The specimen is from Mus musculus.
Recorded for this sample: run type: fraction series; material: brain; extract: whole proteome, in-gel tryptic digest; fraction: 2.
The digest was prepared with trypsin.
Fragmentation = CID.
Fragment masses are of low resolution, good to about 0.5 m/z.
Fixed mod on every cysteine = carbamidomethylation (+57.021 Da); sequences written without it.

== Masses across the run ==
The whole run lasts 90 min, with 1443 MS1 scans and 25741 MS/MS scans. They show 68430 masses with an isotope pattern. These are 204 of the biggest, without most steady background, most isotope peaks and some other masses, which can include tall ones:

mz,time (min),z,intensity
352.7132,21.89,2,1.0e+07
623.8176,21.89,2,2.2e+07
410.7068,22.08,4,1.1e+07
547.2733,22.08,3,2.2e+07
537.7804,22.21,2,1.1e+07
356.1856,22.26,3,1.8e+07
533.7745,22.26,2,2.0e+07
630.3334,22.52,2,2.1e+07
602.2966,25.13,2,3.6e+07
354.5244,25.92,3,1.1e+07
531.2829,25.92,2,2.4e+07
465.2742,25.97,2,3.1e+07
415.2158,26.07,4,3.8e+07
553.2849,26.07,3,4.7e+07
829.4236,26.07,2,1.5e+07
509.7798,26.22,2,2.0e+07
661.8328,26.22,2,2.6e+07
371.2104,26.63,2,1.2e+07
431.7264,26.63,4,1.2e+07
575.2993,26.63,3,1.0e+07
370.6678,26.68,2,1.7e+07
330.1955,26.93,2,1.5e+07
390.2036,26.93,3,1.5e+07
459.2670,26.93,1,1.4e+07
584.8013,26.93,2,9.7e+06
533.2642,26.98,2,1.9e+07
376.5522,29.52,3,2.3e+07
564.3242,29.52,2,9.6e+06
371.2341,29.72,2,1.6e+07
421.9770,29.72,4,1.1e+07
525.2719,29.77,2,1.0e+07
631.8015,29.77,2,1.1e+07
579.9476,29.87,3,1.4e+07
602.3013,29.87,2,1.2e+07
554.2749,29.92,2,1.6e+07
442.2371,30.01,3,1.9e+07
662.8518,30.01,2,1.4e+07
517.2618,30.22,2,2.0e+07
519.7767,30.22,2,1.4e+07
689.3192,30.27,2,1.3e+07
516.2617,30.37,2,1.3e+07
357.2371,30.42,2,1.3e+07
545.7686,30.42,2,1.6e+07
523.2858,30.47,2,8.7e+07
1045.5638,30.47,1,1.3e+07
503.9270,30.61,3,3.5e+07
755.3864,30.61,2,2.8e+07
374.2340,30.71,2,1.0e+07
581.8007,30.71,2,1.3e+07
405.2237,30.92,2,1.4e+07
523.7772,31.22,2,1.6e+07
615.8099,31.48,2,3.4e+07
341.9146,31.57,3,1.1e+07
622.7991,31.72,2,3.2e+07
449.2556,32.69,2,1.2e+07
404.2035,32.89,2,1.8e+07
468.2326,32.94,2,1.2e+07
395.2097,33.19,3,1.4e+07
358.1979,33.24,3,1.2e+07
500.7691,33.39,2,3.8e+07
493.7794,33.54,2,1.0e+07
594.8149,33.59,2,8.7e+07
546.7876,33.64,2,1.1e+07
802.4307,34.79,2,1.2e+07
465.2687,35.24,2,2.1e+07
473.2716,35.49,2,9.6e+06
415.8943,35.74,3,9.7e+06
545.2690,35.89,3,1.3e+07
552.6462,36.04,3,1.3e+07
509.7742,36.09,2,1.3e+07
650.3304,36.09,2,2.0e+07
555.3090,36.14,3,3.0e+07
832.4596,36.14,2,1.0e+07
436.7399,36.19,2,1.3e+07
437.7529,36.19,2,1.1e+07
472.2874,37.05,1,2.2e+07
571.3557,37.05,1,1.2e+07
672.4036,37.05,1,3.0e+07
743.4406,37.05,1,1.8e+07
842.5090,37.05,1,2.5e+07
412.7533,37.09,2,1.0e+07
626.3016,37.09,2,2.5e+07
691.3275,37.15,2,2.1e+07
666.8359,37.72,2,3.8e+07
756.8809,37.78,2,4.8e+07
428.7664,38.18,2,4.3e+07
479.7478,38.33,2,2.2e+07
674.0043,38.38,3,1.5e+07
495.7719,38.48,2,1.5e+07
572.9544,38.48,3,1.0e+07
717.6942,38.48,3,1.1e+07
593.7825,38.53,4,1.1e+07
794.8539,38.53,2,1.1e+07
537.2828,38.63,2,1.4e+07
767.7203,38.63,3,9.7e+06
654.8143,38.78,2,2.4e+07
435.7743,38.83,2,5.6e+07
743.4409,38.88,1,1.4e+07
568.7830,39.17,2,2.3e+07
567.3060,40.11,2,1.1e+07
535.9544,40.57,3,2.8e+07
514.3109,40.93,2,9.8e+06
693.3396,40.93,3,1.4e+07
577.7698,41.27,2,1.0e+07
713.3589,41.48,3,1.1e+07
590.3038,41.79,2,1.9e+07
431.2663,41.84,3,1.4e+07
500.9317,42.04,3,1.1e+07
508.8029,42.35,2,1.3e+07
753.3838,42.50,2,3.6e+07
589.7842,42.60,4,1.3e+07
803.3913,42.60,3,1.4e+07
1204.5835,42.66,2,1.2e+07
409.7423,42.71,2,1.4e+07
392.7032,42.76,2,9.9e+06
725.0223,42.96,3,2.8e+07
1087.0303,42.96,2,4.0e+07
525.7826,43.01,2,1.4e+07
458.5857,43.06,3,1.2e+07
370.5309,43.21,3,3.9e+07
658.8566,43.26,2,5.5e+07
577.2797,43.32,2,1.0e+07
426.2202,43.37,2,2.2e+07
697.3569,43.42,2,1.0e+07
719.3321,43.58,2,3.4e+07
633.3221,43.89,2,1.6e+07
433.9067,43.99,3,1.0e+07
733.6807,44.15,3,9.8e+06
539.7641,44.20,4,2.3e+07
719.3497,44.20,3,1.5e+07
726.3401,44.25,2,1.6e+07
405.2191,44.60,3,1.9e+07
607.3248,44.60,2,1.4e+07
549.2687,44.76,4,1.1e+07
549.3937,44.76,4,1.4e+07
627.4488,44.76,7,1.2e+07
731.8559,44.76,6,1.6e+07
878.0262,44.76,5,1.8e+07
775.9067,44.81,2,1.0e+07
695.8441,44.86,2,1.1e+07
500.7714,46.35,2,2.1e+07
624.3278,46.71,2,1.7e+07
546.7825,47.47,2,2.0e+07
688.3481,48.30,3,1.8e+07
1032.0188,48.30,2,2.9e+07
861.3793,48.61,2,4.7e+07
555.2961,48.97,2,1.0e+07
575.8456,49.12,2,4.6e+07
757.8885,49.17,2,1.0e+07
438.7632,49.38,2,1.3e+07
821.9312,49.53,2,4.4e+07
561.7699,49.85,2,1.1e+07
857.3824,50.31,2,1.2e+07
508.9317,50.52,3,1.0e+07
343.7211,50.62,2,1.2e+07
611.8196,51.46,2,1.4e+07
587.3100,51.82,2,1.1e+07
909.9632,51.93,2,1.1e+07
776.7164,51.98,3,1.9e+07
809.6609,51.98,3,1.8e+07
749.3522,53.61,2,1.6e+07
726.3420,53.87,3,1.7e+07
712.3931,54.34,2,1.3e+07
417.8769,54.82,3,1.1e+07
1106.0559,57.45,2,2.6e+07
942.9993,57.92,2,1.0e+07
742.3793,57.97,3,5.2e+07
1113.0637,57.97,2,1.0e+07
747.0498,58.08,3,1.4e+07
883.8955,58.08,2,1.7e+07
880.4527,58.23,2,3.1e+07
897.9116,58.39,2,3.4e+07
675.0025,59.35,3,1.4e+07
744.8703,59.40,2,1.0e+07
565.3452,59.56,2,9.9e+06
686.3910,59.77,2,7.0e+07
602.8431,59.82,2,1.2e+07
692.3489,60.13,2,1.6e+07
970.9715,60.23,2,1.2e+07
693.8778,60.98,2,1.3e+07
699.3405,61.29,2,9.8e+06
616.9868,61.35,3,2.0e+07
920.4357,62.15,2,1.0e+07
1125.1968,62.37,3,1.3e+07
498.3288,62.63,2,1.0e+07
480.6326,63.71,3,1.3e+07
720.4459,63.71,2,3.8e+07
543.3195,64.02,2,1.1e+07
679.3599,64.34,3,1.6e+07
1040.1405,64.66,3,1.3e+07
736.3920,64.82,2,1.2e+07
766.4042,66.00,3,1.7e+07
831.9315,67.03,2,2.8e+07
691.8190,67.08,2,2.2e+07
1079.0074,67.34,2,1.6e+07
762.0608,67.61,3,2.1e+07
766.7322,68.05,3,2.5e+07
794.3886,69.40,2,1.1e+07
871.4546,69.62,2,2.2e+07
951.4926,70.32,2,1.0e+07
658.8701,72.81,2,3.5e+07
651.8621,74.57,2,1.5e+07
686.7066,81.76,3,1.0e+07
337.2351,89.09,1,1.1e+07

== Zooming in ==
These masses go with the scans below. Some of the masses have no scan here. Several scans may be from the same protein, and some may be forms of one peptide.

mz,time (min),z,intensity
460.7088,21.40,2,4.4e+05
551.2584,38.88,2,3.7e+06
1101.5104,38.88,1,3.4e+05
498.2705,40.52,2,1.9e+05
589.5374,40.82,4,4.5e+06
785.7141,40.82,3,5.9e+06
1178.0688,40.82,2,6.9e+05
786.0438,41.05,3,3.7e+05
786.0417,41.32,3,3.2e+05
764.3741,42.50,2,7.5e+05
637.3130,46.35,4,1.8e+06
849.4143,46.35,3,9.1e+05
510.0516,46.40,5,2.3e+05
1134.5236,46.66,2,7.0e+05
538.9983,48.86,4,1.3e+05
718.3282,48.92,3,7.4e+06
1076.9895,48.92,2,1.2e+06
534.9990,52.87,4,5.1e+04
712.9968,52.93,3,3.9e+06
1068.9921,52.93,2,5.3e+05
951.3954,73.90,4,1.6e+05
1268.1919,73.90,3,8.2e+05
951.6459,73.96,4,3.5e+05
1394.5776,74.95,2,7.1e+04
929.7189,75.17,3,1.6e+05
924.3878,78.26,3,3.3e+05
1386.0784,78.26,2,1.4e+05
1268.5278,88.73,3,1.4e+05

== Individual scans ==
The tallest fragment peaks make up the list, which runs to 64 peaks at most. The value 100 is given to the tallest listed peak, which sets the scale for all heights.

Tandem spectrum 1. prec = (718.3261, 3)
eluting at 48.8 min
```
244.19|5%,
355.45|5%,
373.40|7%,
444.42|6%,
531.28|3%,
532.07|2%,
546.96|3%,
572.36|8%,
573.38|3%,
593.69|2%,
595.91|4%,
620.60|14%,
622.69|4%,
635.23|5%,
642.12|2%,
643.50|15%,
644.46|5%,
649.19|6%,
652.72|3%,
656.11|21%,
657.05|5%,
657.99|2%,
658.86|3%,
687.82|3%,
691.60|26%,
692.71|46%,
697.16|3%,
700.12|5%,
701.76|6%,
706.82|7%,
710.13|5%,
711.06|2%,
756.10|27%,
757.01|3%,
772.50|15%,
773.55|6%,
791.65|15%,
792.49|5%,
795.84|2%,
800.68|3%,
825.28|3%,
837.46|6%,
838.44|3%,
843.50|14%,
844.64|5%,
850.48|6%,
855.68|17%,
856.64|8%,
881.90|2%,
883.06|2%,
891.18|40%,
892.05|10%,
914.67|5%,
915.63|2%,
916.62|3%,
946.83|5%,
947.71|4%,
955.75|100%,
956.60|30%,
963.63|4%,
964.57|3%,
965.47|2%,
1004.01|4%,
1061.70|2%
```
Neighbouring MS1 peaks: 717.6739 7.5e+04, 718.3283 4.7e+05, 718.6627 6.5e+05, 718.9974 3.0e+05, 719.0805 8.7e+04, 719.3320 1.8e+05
Candidate: PHDEELEIEM[Oxidation]AAEAQAEPK [confident]
From: Microtubule-associated protein 2 (Map2, P20357)
Interpreted peaks: 244.19: y2, 373.40: y3, 444.42: y4, 546.96: b9^2, 572.36: y5, 573.38: y5 M+1, 595.91: y11^2, 620.60: b10^2, 643.50: y6, 644.46: y6 M+1, 656.11: b11^2, 691.60: b12^2, 756.10: b13^2, 772.50: y7, 791.65: b14^2, 843.50: y8, 844.64: y8 M+1, 850.48: b7, 855.68: b15^2, 891.18: b16^2, 914.67: y9, 915.63: y9 M+1, 955.75: b17^2, 963.63: b8, 1004.01: b18^2, 1061.70: y10

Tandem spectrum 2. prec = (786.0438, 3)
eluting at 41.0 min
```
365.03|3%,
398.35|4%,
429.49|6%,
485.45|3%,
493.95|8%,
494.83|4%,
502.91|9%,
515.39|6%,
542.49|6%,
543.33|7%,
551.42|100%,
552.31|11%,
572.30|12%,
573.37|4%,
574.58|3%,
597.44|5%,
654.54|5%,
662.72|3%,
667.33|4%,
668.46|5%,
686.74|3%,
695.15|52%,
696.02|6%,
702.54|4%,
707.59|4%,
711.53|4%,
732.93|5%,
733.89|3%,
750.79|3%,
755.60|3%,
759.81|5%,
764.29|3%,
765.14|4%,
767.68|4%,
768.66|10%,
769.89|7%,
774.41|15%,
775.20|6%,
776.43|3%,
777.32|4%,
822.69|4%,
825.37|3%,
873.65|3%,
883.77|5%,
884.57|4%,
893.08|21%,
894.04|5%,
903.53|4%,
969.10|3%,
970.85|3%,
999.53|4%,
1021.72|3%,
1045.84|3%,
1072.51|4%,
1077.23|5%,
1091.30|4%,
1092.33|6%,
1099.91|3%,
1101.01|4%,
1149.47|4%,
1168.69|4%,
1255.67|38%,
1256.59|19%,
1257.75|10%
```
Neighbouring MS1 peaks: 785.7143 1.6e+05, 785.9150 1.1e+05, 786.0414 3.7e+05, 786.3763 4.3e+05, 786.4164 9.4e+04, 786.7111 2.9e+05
Candidate: RGVSGDREEN[Deamidated]SFSLNSSISSAR [fairly confident]
From: Microtubule-associated protein 2 (Map2, P20357)
Interpreted peaks: 493.95: b9^2, 551.42: b10^2, 572.30: b6, 573.37: b6 M+1, 668.46: b12^2, 768.66: b14^2, 825.37: b15^2, 893.08: y16^2, 969.10: b18^2, 1168.69: y11, 1255.67: y12, 1256.59: y12 M+1

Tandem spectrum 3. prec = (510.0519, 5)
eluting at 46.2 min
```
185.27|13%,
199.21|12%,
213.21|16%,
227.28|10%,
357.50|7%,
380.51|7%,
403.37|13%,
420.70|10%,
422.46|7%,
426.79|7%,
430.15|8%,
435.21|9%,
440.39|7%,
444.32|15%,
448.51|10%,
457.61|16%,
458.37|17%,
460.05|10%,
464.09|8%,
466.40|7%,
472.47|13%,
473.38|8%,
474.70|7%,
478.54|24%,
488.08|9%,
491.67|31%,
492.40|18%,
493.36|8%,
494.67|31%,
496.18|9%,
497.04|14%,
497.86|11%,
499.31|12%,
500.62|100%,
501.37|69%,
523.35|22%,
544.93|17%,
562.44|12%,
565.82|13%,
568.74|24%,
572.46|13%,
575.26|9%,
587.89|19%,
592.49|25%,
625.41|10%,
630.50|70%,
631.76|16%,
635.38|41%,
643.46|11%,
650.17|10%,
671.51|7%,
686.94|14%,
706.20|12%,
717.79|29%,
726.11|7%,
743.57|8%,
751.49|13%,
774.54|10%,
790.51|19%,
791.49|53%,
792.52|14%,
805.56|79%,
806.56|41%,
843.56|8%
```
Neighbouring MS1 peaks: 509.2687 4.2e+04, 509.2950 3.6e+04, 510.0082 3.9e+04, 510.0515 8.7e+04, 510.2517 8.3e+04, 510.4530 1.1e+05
Relative to scan 1, the neutral mass is about 393.27 Da heavier. Recurring here: that scan's y4, y5 and y6.
Candidate: RPRPHDEELEIEMAAEAQAEPK [confident]
From: Microtubule-associated protein 2 (Map2, P20357)
Interpreted peaks: 380.51: b6^2, 422.46: y8^2, 444.32: y4, 565.82: b9^2, 572.46: y5, 587.89: y11^2, 630.50: b10^2, 635.38: b16^3 or y12-H2O^2, 643.46: y6, 686.94: b11^2, 751.49: b12^2, 843.56: y8 or b14-H2O^2

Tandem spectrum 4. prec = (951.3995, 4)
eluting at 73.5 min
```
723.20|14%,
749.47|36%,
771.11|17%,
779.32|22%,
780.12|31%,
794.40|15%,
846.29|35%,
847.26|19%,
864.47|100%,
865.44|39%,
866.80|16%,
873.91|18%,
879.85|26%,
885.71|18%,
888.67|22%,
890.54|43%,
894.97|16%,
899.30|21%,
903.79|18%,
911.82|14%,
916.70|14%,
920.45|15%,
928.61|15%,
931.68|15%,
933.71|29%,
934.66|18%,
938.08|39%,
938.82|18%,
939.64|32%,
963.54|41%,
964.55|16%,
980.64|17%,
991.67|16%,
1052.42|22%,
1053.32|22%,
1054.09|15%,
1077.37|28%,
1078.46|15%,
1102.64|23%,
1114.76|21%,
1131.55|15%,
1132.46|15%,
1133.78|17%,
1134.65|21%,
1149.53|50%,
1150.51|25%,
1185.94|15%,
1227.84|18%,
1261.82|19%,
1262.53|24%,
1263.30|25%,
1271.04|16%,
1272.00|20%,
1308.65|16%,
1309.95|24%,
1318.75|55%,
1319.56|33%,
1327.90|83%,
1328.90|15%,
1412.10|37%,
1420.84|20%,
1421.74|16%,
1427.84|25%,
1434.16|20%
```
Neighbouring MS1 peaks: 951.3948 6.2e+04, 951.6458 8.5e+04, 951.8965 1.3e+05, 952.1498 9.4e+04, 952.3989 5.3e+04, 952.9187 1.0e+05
Candidate: TETYDDYKDETTIDDSIM[Oxidation]DADSLWVDTQDDDR [fairly confident]
From: Microtubule-associated protein 2 (Map2, P20357)
Interpreted peaks: 749.47: y6, 846.29: b14^2, 864.47: y7, 865.44: y7 M+1, 938.08: b16-H2O^2, 963.54: y8, 964.55: y8 M+1, 1077.37: b18^2, 1114.76: y19^2, 1131.55: b9, 1134.65: b19^2, 1149.53: y9, 1150.51: y9 M+1, 1227.84: b21^2, 1271.04: b22^2, 1318.75: b23-H2O^2, 1327.90: b23^2, 1420.84: b24^2

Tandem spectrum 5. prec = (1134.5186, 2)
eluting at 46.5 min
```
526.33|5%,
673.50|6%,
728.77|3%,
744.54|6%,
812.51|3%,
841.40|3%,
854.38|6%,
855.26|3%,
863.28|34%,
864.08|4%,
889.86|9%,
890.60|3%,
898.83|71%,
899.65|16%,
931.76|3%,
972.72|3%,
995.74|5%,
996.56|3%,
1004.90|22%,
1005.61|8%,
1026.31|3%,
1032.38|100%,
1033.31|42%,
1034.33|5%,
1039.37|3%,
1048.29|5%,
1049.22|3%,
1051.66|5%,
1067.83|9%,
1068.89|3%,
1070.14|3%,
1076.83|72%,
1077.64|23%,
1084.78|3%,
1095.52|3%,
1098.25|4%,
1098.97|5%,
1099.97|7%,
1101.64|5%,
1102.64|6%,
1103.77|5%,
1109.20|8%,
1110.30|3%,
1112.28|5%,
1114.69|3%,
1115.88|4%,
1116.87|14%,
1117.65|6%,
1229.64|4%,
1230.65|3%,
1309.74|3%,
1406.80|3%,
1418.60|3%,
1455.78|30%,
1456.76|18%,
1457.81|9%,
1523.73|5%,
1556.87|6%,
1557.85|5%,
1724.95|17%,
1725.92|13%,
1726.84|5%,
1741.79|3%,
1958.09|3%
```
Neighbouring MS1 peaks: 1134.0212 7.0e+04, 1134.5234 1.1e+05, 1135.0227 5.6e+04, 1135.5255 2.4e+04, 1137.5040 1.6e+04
Candidate: DGSPDAPATPEKEEVAFSEYK as its M+1 isotope [confident]
From: Microtubule-associated protein 2 (Map2, P20357)
Interpreted peaks: 526.33: y4, 673.50: y5, 744.54: y6, 812.51: b9, 863.28: y15^2, 898.83: y16^2, 1004.90: y18^2, 1048.29: y19^2, 1067.83: y20-H2O^2, 1076.83: y20^2, 1101.64: y9, 1229.64: y10, 1230.65: y10 M+1, 1406.80: b14-H2O, 1455.78: y12, 1456.76: y12 M+1, 1523.73: b15, 1556.87: y13, 1557.85: y13 M+1, 1724.95: y15, 1725.92: y15 M+1, 1741.79: b17, 1958.09: b19

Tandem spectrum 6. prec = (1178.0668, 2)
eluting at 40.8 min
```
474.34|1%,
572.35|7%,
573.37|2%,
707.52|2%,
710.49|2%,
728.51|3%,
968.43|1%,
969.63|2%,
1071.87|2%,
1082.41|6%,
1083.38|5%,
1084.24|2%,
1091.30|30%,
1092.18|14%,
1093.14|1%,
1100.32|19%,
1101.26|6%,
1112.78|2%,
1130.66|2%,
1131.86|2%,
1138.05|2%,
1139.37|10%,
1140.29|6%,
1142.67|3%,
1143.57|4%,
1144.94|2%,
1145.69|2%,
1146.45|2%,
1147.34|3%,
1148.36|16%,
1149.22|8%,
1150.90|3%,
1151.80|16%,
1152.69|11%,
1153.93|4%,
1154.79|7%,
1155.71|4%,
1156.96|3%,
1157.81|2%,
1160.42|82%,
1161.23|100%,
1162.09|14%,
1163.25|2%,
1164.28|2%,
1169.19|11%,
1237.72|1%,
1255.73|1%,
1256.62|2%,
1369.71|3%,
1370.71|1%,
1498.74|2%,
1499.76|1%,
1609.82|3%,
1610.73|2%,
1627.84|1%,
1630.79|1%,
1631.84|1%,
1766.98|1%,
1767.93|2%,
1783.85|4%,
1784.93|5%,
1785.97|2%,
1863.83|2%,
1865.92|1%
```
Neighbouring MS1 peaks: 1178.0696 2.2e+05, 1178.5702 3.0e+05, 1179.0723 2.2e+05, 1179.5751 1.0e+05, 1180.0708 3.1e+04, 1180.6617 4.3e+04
Candidate: RGVSGDREENSFSLNSSISSAR [fairly confident]
From: Microtubule-associated protein 2 (Map2, P20357)
Interpreted peaks: 572.35: b6, 573.37: b6 M+1, 728.51: b7, 1082.41: b10-H2O, 1091.30: b21^2 or y21-H2O^2, 1100.32: y21^2 or b10, 1169.19: parent-H2O^2, 1369.71: y13, 1370.71: y13 M+1, 1609.82: y15-H2O, 1783.85: y16, 1784.93: y16 M+1

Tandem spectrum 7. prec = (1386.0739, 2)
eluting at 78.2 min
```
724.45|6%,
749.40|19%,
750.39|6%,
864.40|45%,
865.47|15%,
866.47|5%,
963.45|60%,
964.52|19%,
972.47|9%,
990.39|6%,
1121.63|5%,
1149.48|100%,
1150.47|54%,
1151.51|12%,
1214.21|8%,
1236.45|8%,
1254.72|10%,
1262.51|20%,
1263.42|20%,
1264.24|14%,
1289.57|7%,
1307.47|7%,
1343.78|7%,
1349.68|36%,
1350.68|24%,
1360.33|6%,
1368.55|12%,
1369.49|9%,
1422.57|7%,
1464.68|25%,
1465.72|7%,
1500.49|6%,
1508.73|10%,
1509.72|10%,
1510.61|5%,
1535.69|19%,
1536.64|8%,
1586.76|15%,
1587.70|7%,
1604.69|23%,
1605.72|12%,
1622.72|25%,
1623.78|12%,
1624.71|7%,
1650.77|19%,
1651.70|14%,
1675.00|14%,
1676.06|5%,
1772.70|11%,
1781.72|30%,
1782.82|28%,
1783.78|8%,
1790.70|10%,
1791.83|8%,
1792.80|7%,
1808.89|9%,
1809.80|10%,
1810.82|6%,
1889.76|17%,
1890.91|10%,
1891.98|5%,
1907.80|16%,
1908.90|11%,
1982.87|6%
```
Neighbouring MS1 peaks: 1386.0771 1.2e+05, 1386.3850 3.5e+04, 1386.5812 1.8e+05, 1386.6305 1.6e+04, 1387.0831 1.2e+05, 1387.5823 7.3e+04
Against scan 4, this peptide measures about 1031.44 Da lighter. Recurring here: that scan's y6, y7, y8 and y9.
Candidate: DETTIDDSIMDADSLWVDTQDDDR [fairly confident]
From: Microtubule-associated protein 2 (Map2, P20357)
Interpreted peaks: 749.40: y6, 750.39: y6 M+1, 864.40: y7, 865.47: y7 M+1, 963.45: y8, 964.52: y8 M+1, 972.47: b9-H2O, 990.39: b9, 1121.63: b10, 1149.48: y9, 1150.47: y9 M+1, 1236.45: b11, 1262.51: y10, 1263.42: y10 M+1, 1289.57: b12-H2O, 1307.47: b12, 1349.68: y11, 1350.68: y11 M+1, 1422.57: b13, 1464.68: y12, 1465.72: y12 M+1, 1535.69: y13, 1536.64: y13 M+1, 1604.69: b15-H2O, 1605.72: b15-H2O M+1, 1622.72: b15, 1623.78: b15 M+1, 1650.77: y14, 1651.70: y14 M+1, 1781.72: y15, 1782.82: y15 M+1, 1790.70: b16-H2O, 1791.83: b16-H2O M+1, 1808.89: b16, 1809.80: b16 M+1, 1889.76: b17-H2O, 1890.91: b17-H2O M+1, 1907.80: b17, 1908.90: b17 M+1

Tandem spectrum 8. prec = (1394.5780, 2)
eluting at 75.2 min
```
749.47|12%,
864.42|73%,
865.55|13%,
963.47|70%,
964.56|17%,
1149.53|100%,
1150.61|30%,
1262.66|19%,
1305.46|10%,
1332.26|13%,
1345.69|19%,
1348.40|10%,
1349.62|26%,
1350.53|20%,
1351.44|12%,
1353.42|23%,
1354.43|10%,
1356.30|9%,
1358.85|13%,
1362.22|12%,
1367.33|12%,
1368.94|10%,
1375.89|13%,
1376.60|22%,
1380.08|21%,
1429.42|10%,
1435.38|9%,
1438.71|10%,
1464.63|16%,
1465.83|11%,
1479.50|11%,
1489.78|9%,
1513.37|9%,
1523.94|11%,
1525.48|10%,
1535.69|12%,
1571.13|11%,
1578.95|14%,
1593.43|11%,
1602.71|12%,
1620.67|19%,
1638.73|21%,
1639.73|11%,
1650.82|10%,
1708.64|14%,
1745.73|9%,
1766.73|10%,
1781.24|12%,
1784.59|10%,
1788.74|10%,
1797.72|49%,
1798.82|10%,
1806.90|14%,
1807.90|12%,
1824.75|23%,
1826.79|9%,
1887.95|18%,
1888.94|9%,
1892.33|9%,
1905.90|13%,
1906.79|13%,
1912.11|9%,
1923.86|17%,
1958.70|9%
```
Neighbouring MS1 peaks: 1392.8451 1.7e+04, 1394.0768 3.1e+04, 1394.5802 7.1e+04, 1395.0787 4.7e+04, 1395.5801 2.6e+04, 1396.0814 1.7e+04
Candidate: DETTIDDSIM[Oxidation]DADSLWVDTQDDDR as its M+1 isotope [fairly confident]
From: Microtubule-associated protein 2 (Map2, P20357)
Interpreted peaks: 749.47: y6, 864.42: y7, 865.55: y7 M+1, 963.47: y8, 964.56: y8 M+1, 1149.53: y9, 1150.61: y9 M+1, 1262.66: y10, 1305.46: b12-H2O, 1349.62: y11, 1350.53: y11 M+1, 1438.71: b13, 1464.63: y12, 1525.48: b14, 1535.69: y13, 1620.67: b15-H2O, 1638.73: b15, 1639.73: b15 M+1, 1650.82: y14, 1797.72: y15, 1798.82: y15 M+1, 1824.75: b16, 1905.90: b17-H2O, 1906.79: b17-H2O M+1, 1923.86: b17

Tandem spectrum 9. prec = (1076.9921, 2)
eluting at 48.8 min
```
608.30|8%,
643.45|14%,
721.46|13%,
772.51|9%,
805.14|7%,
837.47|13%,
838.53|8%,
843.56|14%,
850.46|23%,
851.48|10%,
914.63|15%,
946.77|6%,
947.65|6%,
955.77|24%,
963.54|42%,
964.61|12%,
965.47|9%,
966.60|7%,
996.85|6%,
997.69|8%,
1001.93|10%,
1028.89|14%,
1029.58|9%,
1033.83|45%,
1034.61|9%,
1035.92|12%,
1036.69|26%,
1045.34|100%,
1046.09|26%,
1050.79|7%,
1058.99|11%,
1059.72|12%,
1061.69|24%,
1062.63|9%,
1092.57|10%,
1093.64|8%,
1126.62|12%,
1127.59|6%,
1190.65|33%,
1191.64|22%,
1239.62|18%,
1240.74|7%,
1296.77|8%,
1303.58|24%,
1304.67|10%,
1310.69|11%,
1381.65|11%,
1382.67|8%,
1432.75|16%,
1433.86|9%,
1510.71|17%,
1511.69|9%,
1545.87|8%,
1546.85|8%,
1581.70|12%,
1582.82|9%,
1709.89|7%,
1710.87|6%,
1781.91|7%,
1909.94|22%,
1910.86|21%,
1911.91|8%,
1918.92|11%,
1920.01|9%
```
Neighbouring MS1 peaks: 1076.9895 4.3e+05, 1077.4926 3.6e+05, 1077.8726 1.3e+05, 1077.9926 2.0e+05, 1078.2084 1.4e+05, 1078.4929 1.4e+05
Same neutral mass as scan 1, at another charge and at about the same time. Recurring here: that scan's b7, b8, y6, y7, y8, y9 and y10.
Candidate: PHDEELEIEM[Oxidation]AAEAQAEPK [confident]
From: Microtubule-associated protein 2 (Map2, P20357)
Interpreted peaks: 608.30: b5, 643.45: y6, 721.46: b6, 772.51: y7, 843.56: y8, 850.46: b7, 851.48: b7 M+1, 914.63: y9, 963.54: b8, 964.61: b8 M+1, 1061.69: y10, 1062.63: y10 M+1, 1092.57: b9, 1093.64: b9 M+1, 1190.65: y11, 1191.64: y11 M+1, 1239.62: b10, 1240.74: b10 M+1, 1303.58: y12, 1304.67: y12 M+1, 1310.69: b11, 1381.65: b12, 1382.67: b12 M+1, 1432.75: y13, 1433.86: y13 M+1, 1510.71: b13, 1511.69: b13 M+1, 1545.87: y14, 1546.85: y14 M+1, 1581.70: b14, 1582.82: b14 M+1, 1709.89: b15, 1710.87: b15 M+1, 1909.94: b17, 1910.86: b17 M+1, 1918.92: y17, 1920.01: y17 M+1

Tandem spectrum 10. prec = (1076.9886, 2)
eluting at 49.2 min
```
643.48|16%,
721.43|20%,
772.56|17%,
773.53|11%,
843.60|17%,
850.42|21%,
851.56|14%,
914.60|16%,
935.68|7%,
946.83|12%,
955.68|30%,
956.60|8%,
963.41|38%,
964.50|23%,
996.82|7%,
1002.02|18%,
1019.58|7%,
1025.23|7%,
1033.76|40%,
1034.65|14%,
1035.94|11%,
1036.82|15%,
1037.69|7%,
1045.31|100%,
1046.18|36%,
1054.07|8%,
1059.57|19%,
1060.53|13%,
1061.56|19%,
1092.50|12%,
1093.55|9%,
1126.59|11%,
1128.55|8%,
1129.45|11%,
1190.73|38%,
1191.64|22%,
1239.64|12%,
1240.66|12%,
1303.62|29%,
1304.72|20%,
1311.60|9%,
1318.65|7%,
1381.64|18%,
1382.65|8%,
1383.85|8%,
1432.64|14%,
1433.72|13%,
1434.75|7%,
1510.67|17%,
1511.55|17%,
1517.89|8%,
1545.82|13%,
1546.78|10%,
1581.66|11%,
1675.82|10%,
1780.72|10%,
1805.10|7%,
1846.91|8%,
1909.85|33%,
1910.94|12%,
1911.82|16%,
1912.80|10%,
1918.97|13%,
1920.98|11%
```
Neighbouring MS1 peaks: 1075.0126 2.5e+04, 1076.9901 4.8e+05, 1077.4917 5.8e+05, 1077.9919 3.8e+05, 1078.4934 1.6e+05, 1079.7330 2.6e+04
The same neutral mass as scan 1, at another charge and at about the same time. The peaks in common include that scan's b7, b8, b17^2, y6, y7, y8, y9 and y10.
Candidate: PHDEELEIEM[Oxidation]AAEAQAEPK [confident]
From: Microtubule-associated protein 2 (Map2, P20357)
Interpreted peaks: 643.48: y6, 721.43: b6, 772.56: y7, 843.60: y8, 850.42: b7, 851.56: b7 M+1, 914.60: y9, 935.68: a8, 955.68: b17^2, 963.41: b8, 964.50: b8 M+1, 1019.58: y18-H2O^2, 1061.56: y10, 1092.50: b9, 1093.55: b9 M+1, 1190.73: y11, 1191.64: y11 M+1, 1239.64: b10, 1303.62: y12, 1304.72: y12 M+1, 1381.64: b12, 1382.65: b12 M+1, 1432.64: y13, 1433.72: y13 M+1, 1510.67: b13, 1511.55: b13 M+1, 1545.82: y14, 1546.78: y14 M+1, 1581.66: b14, 1780.72: b16, 1909.85: b17, 1910.94: b17 M+1, 1918.97: y17

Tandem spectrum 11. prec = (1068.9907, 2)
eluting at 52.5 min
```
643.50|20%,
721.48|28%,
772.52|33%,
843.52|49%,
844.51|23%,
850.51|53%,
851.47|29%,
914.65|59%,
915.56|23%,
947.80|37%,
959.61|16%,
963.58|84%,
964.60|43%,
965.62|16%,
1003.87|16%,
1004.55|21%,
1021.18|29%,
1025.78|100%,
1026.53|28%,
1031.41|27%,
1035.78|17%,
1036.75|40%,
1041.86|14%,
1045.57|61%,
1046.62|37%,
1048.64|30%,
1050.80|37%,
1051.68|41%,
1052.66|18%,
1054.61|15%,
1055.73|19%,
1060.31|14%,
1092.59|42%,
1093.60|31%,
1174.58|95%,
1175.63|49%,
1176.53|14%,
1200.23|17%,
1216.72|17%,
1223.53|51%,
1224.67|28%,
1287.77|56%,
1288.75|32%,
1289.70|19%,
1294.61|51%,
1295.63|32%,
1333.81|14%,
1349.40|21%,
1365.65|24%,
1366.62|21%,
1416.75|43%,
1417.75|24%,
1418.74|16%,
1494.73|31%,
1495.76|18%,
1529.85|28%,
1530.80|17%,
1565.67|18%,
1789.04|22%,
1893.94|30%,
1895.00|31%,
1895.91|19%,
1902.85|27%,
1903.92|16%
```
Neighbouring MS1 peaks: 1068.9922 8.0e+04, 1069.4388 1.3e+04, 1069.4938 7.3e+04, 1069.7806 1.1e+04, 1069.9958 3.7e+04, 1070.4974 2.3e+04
Relative to scan 1, this peptide measures about 15.99 Da lighter. Shared peaks include that scan's b7, b8, y6, y7, y8 and y9. Shifted by that mass: that scan's y10 to 1045.57.
Candidate: PHDEELEIEMAAEAQAEPK [confident]
From: Microtubule-associated protein 2 (Map2, P20357)
Interpreted peaks: 643.50: y6, 721.48: b6, 772.52: y7, 843.52: y8, 844.51: y8 M+1, 850.51: b7, 851.47: b7 M+1, 914.65: y9, 915.56: y9 M+1, 963.58: b8, 964.60: b8 M+1, 1045.57: y10, 1046.62: y10 M+1, 1060.31: parent-H2O^2, 1092.59: b9, 1093.60: b9 M+1, 1174.58: y11, 1175.63: y11 M+1, 1223.53: b10, 1224.67: b10 M+1, 1287.77: y12, 1288.75: y12 M+1, 1294.61: b11, 1295.63: b11 M+1, 1365.65: b12, 1366.62: b12 M+1, 1416.75: y13, 1417.75: y13 M+1, 1494.73: b13, 1495.76: b13 M+1, 1529.85: y14, 1530.80: y14 M+1, 1565.67: b14, 1893.94: b17, 1895.00: b17 M+1, 1902.85: y17, 1903.92: y17 M+1

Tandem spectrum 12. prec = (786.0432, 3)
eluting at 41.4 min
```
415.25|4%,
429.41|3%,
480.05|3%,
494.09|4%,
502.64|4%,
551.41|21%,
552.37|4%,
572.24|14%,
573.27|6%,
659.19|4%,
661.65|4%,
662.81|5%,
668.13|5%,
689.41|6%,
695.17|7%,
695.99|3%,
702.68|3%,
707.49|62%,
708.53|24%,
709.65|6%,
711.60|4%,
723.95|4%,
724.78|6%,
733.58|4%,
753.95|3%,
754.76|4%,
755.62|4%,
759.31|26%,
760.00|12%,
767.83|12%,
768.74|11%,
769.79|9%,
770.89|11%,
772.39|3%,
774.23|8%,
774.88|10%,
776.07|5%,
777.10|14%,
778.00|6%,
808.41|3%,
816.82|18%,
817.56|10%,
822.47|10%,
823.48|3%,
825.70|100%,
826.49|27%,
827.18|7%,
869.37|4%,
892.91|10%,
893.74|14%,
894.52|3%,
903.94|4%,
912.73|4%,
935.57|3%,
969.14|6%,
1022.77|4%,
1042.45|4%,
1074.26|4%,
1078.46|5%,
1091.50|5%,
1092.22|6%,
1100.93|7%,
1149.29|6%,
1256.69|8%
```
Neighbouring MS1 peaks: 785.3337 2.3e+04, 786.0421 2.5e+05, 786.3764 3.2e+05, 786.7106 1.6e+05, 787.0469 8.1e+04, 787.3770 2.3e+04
Same precursor as scan 2 and at about the same time. A modification may sit on another residue here, which would move the fragments between the two sites. The peaks in common include that scan's b6, b15^2, b18^2 and y16^2.
Candidate: RGVSGDREENSFSLN[Deamidated]SSISSAR [confident]
From: Microtubule-associated protein 2 (Map2, P20357)
Interpreted peaks: 572.24: b6, 573.27: b6 M+1, 689.41: y7-H2O, 707.49: y7, 708.53: y7 M+1, 759.31: b14-H2O^2 or b14-NH3^2, 767.83: b14^2, 816.82: b15-H2O^2 or b15-NH3^2, 822.47: y8, 823.48: y8 M+1, 825.70: b15^2, 892.91: y16^2, 935.57: y9, 969.14: b18^2, 1256.69: y12

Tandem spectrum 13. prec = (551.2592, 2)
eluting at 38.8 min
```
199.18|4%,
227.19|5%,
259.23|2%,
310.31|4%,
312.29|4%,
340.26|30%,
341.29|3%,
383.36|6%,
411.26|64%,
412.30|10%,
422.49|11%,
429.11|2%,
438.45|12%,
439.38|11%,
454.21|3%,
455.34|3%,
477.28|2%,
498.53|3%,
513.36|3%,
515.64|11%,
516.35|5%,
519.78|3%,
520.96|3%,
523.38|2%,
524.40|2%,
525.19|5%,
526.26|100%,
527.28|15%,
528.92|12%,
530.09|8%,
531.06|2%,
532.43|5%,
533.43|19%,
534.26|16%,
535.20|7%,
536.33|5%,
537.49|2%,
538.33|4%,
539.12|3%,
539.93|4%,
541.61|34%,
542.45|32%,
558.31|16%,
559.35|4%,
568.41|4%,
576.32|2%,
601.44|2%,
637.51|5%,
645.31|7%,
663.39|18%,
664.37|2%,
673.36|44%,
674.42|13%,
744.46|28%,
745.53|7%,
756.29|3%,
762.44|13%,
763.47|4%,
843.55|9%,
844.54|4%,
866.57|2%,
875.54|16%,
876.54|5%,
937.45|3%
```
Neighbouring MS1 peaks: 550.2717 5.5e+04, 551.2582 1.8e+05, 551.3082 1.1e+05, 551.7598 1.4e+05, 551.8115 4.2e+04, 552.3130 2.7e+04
Candidate: EEVAFSEYK [confident]
From: Microtubule-associated protein 2 (Map2, P20357)
Interpreted peaks: 259.23: b2, 310.31: y2, 340.26: b3-H2O, 411.26: b4-H2O, 412.30: b4-H2O M+1, 422.49: y7^2, 526.26: y4, 527.28: y4 M+1, 558.31: b5-H2O, 559.35: b5-H2O M+1, 576.32: b5, 645.31: b6-H2O, 663.39: b6, 664.37: b6 M+1, 673.36: y5, 674.42: y5 M+1, 744.46: y6, 745.53: y6 M+1, 843.55: y7, 844.54: y7 M+1, 937.45: b8-H2O

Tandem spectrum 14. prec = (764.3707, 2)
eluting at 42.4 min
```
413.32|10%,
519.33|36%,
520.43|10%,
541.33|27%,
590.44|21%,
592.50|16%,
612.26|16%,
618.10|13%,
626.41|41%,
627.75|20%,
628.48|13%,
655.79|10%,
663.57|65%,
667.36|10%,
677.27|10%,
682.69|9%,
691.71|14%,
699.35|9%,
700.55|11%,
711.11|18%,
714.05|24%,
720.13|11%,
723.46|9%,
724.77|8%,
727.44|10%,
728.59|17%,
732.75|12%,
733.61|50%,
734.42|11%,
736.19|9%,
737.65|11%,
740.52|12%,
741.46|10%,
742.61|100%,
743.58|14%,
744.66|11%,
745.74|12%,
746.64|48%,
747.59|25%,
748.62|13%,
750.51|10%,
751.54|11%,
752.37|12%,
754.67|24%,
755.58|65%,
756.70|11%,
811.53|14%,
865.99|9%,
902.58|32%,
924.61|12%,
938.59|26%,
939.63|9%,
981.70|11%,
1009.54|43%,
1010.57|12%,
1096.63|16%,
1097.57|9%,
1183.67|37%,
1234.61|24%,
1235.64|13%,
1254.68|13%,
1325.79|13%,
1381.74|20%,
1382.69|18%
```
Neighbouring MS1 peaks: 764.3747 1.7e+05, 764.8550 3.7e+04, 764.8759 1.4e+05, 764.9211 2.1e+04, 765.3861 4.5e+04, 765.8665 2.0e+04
Candidate: TTAASGDLAQAPGAFK + a sodium ion in place of a proton (+21.982 Da) (site open) [fairly confident]
From: Microtubule-associated protein 2 (Map2, P20357)
Interpreted peaks: 519.33: y5, 520.43: y5 M+1, 590.44: y6, 592.50: y12^2, 626.41: b7, 663.57: y14^2, 700.55: y7-H2O, 714.05: y15^2, 755.58: parent-H2O^2, 902.58: y9, 938.59: b10, 939.63: b10 M+1, 1009.54: b11, 1010.57: b11 M+1, 1096.63: y11, 1097.57: y11 M+1, 1183.67: y12, 1234.61: b14, 1235.64: b14 M+1, 1254.68: y13, 1325.79: y14, 1381.74: b15, 1382.69: b15 M+1

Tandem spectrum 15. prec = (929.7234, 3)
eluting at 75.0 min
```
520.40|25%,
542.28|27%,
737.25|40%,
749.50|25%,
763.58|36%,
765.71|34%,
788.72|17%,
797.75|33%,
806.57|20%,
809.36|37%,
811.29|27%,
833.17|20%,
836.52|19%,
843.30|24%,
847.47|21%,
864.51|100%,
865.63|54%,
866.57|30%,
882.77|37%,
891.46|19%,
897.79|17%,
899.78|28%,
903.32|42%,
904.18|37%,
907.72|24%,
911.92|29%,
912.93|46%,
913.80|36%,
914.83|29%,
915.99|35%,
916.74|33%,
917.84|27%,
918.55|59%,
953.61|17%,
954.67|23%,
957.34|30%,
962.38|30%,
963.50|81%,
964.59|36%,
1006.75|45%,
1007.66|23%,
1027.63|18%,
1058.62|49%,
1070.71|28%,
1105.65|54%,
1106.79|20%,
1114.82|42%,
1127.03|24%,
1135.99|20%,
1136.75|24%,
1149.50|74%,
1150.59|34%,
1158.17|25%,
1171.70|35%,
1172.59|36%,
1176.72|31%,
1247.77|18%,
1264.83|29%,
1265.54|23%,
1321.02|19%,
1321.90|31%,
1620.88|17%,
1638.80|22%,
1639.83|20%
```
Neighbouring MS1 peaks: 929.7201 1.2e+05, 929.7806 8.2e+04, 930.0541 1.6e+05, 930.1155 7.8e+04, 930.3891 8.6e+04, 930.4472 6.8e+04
Compared with scan 7, the neutral mass is about 16.02 Da heavier. Shared peaks include scan 7's y6, y7, y8 and y9. Shifted by that mass: that scan's b15 to 1638.80.
Candidate: DETTIDDSIM[Oxidation]DADSLWVDTQDDDR [fairly confident]
From: Microtubule-associated protein 2 (Map2, P20357)
Interpreted peaks: 520.40: y4, 542.28: b5-H2O, 749.50: y6, 763.58: b14^2, 847.47: y7-NH3, 864.51: y7, 865.63: y7 M+1, 899.78: y15^2, 912.93: b16^2, 953.61: b17-H2O^2, 962.38: b17^2 or a9, 963.50: y8, 964.59: y8 M+1, 1070.71: b19^2, 1114.82: y19^2, 1149.50: y9, 1150.59: y9 M+1, 1638.80: b15, 1639.83: b15 M+1

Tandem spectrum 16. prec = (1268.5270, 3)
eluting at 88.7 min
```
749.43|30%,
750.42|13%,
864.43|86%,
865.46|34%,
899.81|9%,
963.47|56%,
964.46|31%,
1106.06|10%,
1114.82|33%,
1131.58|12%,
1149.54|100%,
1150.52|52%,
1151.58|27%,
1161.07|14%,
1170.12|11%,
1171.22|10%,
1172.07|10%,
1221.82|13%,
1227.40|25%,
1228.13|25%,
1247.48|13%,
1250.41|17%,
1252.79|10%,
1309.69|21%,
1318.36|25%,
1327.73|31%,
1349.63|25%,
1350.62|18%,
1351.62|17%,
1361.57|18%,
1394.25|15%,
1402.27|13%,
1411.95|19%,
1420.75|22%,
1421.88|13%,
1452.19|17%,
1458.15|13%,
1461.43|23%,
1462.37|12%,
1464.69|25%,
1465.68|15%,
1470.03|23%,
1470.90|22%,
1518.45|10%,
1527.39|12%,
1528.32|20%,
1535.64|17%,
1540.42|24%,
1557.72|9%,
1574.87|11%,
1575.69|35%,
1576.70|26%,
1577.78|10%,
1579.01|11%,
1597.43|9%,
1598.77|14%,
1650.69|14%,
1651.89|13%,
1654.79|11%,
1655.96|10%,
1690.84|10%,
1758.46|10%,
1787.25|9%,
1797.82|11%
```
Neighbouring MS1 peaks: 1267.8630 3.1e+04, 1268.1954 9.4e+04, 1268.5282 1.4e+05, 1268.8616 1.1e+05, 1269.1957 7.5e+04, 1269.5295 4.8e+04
Candidate: TETYDDYKDETTIDDSIM[Oxidation]DADSLWVDTQDDDR as its M+1 isotope [fairly confident]
From: Microtubule-associated protein 2 (Map2, P20357)
Interpreted peaks: 749.43: y6, 750.42: y6 M+1, 864.43: y7, 865.46: y7 M+1, 963.47: y8, 964.46: y8 M+1, 1114.82: y19^2, 1131.58: b9 or y9-H2O, 1149.54: y9, 1150.52: y9 M+1, 1161.07: b20-H2O^2, 1170.12: b20^2, 1221.82: y21^2, 1227.40: b21^2, 1327.73: b23^2, 1349.63: y11, 1350.62: y11 M+1, 1361.57: b11, 1394.25: y24^2, 1420.75: b24^2, 1458.15: y25^2, 1464.69: y12, 1465.68: y12 M+1, 1470.03: b25^2, 1535.64: y13, 1557.72: b13-H2O, 1575.69: b13, 1576.70: b13 M+1, 1597.43: y27^2, 1650.69: y14, 1651.89: y14 M+1, 1654.79: y28^2, 1690.84: b14 or b29-H2O^2, 1797.82: y15

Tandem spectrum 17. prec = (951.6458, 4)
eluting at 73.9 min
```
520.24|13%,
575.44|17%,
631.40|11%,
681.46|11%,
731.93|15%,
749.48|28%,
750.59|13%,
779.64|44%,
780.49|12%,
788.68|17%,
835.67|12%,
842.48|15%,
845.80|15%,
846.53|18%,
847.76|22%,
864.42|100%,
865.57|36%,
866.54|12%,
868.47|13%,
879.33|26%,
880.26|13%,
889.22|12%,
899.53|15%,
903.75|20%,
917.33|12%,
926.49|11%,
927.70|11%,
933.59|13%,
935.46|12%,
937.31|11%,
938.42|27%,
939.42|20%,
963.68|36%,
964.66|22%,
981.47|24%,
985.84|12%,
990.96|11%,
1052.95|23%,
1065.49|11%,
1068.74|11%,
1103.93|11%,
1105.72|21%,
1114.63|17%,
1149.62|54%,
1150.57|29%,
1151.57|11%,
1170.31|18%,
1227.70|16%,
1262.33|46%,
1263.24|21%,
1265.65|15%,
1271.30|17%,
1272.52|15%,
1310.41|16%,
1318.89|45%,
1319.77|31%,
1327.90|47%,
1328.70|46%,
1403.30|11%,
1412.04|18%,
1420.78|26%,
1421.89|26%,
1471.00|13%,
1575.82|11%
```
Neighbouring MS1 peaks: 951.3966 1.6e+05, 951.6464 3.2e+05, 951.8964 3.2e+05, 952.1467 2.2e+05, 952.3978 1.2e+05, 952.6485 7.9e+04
Candidate: TETYDDYKDETTIDDSIM[Oxidation]DADSLWVDTQDDDR as its M+1 isotope [confident]
From: Microtubule-associated protein 2 (Map2, P20357)
Interpreted peaks: 520.24: y4, 575.44: y9^2, 681.46: b11^2, 731.93: b12^2, 749.48: y6, 750.59: y6 M+1, 788.68: b13^2, 864.42: y7, 865.57: y7 M+1, 899.53: y15^2, 903.75: b15^2, 963.68: y8, 964.66: y8 M+1, 1065.49: y27^3, 1114.63: y19^2 or b9-NH3, 1149.62: y9, 1150.57: y9 M+1, 1170.31: b20^2, 1227.70: b21^2, 1262.33: b22-H2O^2 or y10, 1271.30: b22^2, 1318.89: b23-H2O^2, 1327.90: b23^2, 1420.78: b24^2, 1575.82: b13

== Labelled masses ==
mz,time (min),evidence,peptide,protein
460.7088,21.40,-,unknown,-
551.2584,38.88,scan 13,EEVAFSEYK,Map2
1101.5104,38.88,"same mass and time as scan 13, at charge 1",EEVAFSEYK,Map2
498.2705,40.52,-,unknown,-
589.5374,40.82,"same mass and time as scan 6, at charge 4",RGVSGDREENSFSLNSSISSAR,Map2
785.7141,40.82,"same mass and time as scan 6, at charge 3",RGVSGDREENSFSLNSSISSAR,Map2
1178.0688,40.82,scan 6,RGVSGDREENSFSLNSSISSAR,Map2
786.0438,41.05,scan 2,RGVSGDREEN[Deamidated]SFSLNSSISSAR,Map2
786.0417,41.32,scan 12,RGVSGDREENSFSLN[Deamidated]SSISSAR,Map2
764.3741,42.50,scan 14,TTAASGDLAQAPGAFK with a sodium ion in place of a proton (+21.982 Da); the site is not settled,Map2
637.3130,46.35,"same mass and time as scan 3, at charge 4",RPRPHDEELEIEMAAEAQAEPK,Map2
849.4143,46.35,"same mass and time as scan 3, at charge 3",RPRPHDEELEIEMAAEAQAEPK,Map2
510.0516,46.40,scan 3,RPRPHDEELEIEMAAEAQAEPK,Map2
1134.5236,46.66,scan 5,DGSPDAPATPEKEEVAFSEYK as its M+1 isotope,Map2
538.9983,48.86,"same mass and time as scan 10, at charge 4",PHDEELEIEM[Oxidation]AAEAQAEPK,Map2
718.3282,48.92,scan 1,PHDEELEIEM[Oxidation]AAEAQAEPK,Map2
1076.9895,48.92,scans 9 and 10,PHDEELEIEM[Oxidation]AAEAQAEPK,Map2
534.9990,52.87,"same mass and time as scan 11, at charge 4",PHDEELEIEMAAEAQAEPK,Map2
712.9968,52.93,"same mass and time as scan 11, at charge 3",PHDEELEIEMAAEAQAEPK,Map2
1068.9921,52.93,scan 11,PHDEELEIEMAAEAQAEPK,Map2
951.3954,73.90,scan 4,TETYDDYKDETTIDDSIM[Oxidation]DADSLWVDTQDDDR,Map2
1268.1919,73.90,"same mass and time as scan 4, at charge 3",TETYDDYKDETTIDDSIM[Oxidation]DADSLWVDTQDDDR,Map2
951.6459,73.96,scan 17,TETYDDYKDETTIDDSIM[Oxidation]DADSLWVDTQDDDR as its M+1 isotope,Map2
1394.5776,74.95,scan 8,DETTIDDSIM[Oxidation]DADSLWVDTQDDDR as its M+1 isotope,Map2
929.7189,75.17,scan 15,DETTIDDSIM[Oxidation]DADSLWVDTQDDDR,Map2
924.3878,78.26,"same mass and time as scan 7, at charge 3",DETTIDDSIMDADSLWVDTQDDDR,Map2
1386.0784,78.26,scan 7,DETTIDDSIMDADSLWVDTQDDDR,Map2
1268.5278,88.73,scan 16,TETYDDYKDETTIDDSIM[Oxidation]DADSLWVDTQDDDR as its M+1 isotope,Map2

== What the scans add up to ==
- Scans 1, 2, 3, 4, 5, 6, 7, 8, 9, 10, 11, 12, 13, 14, 15, 16 and 17: 8 peptides of Microtubule-associated protein 2 (Map2, P20357). These scans cover residues 1328-1402, 1511-1526 and 1557-1578 of its 1828 residues.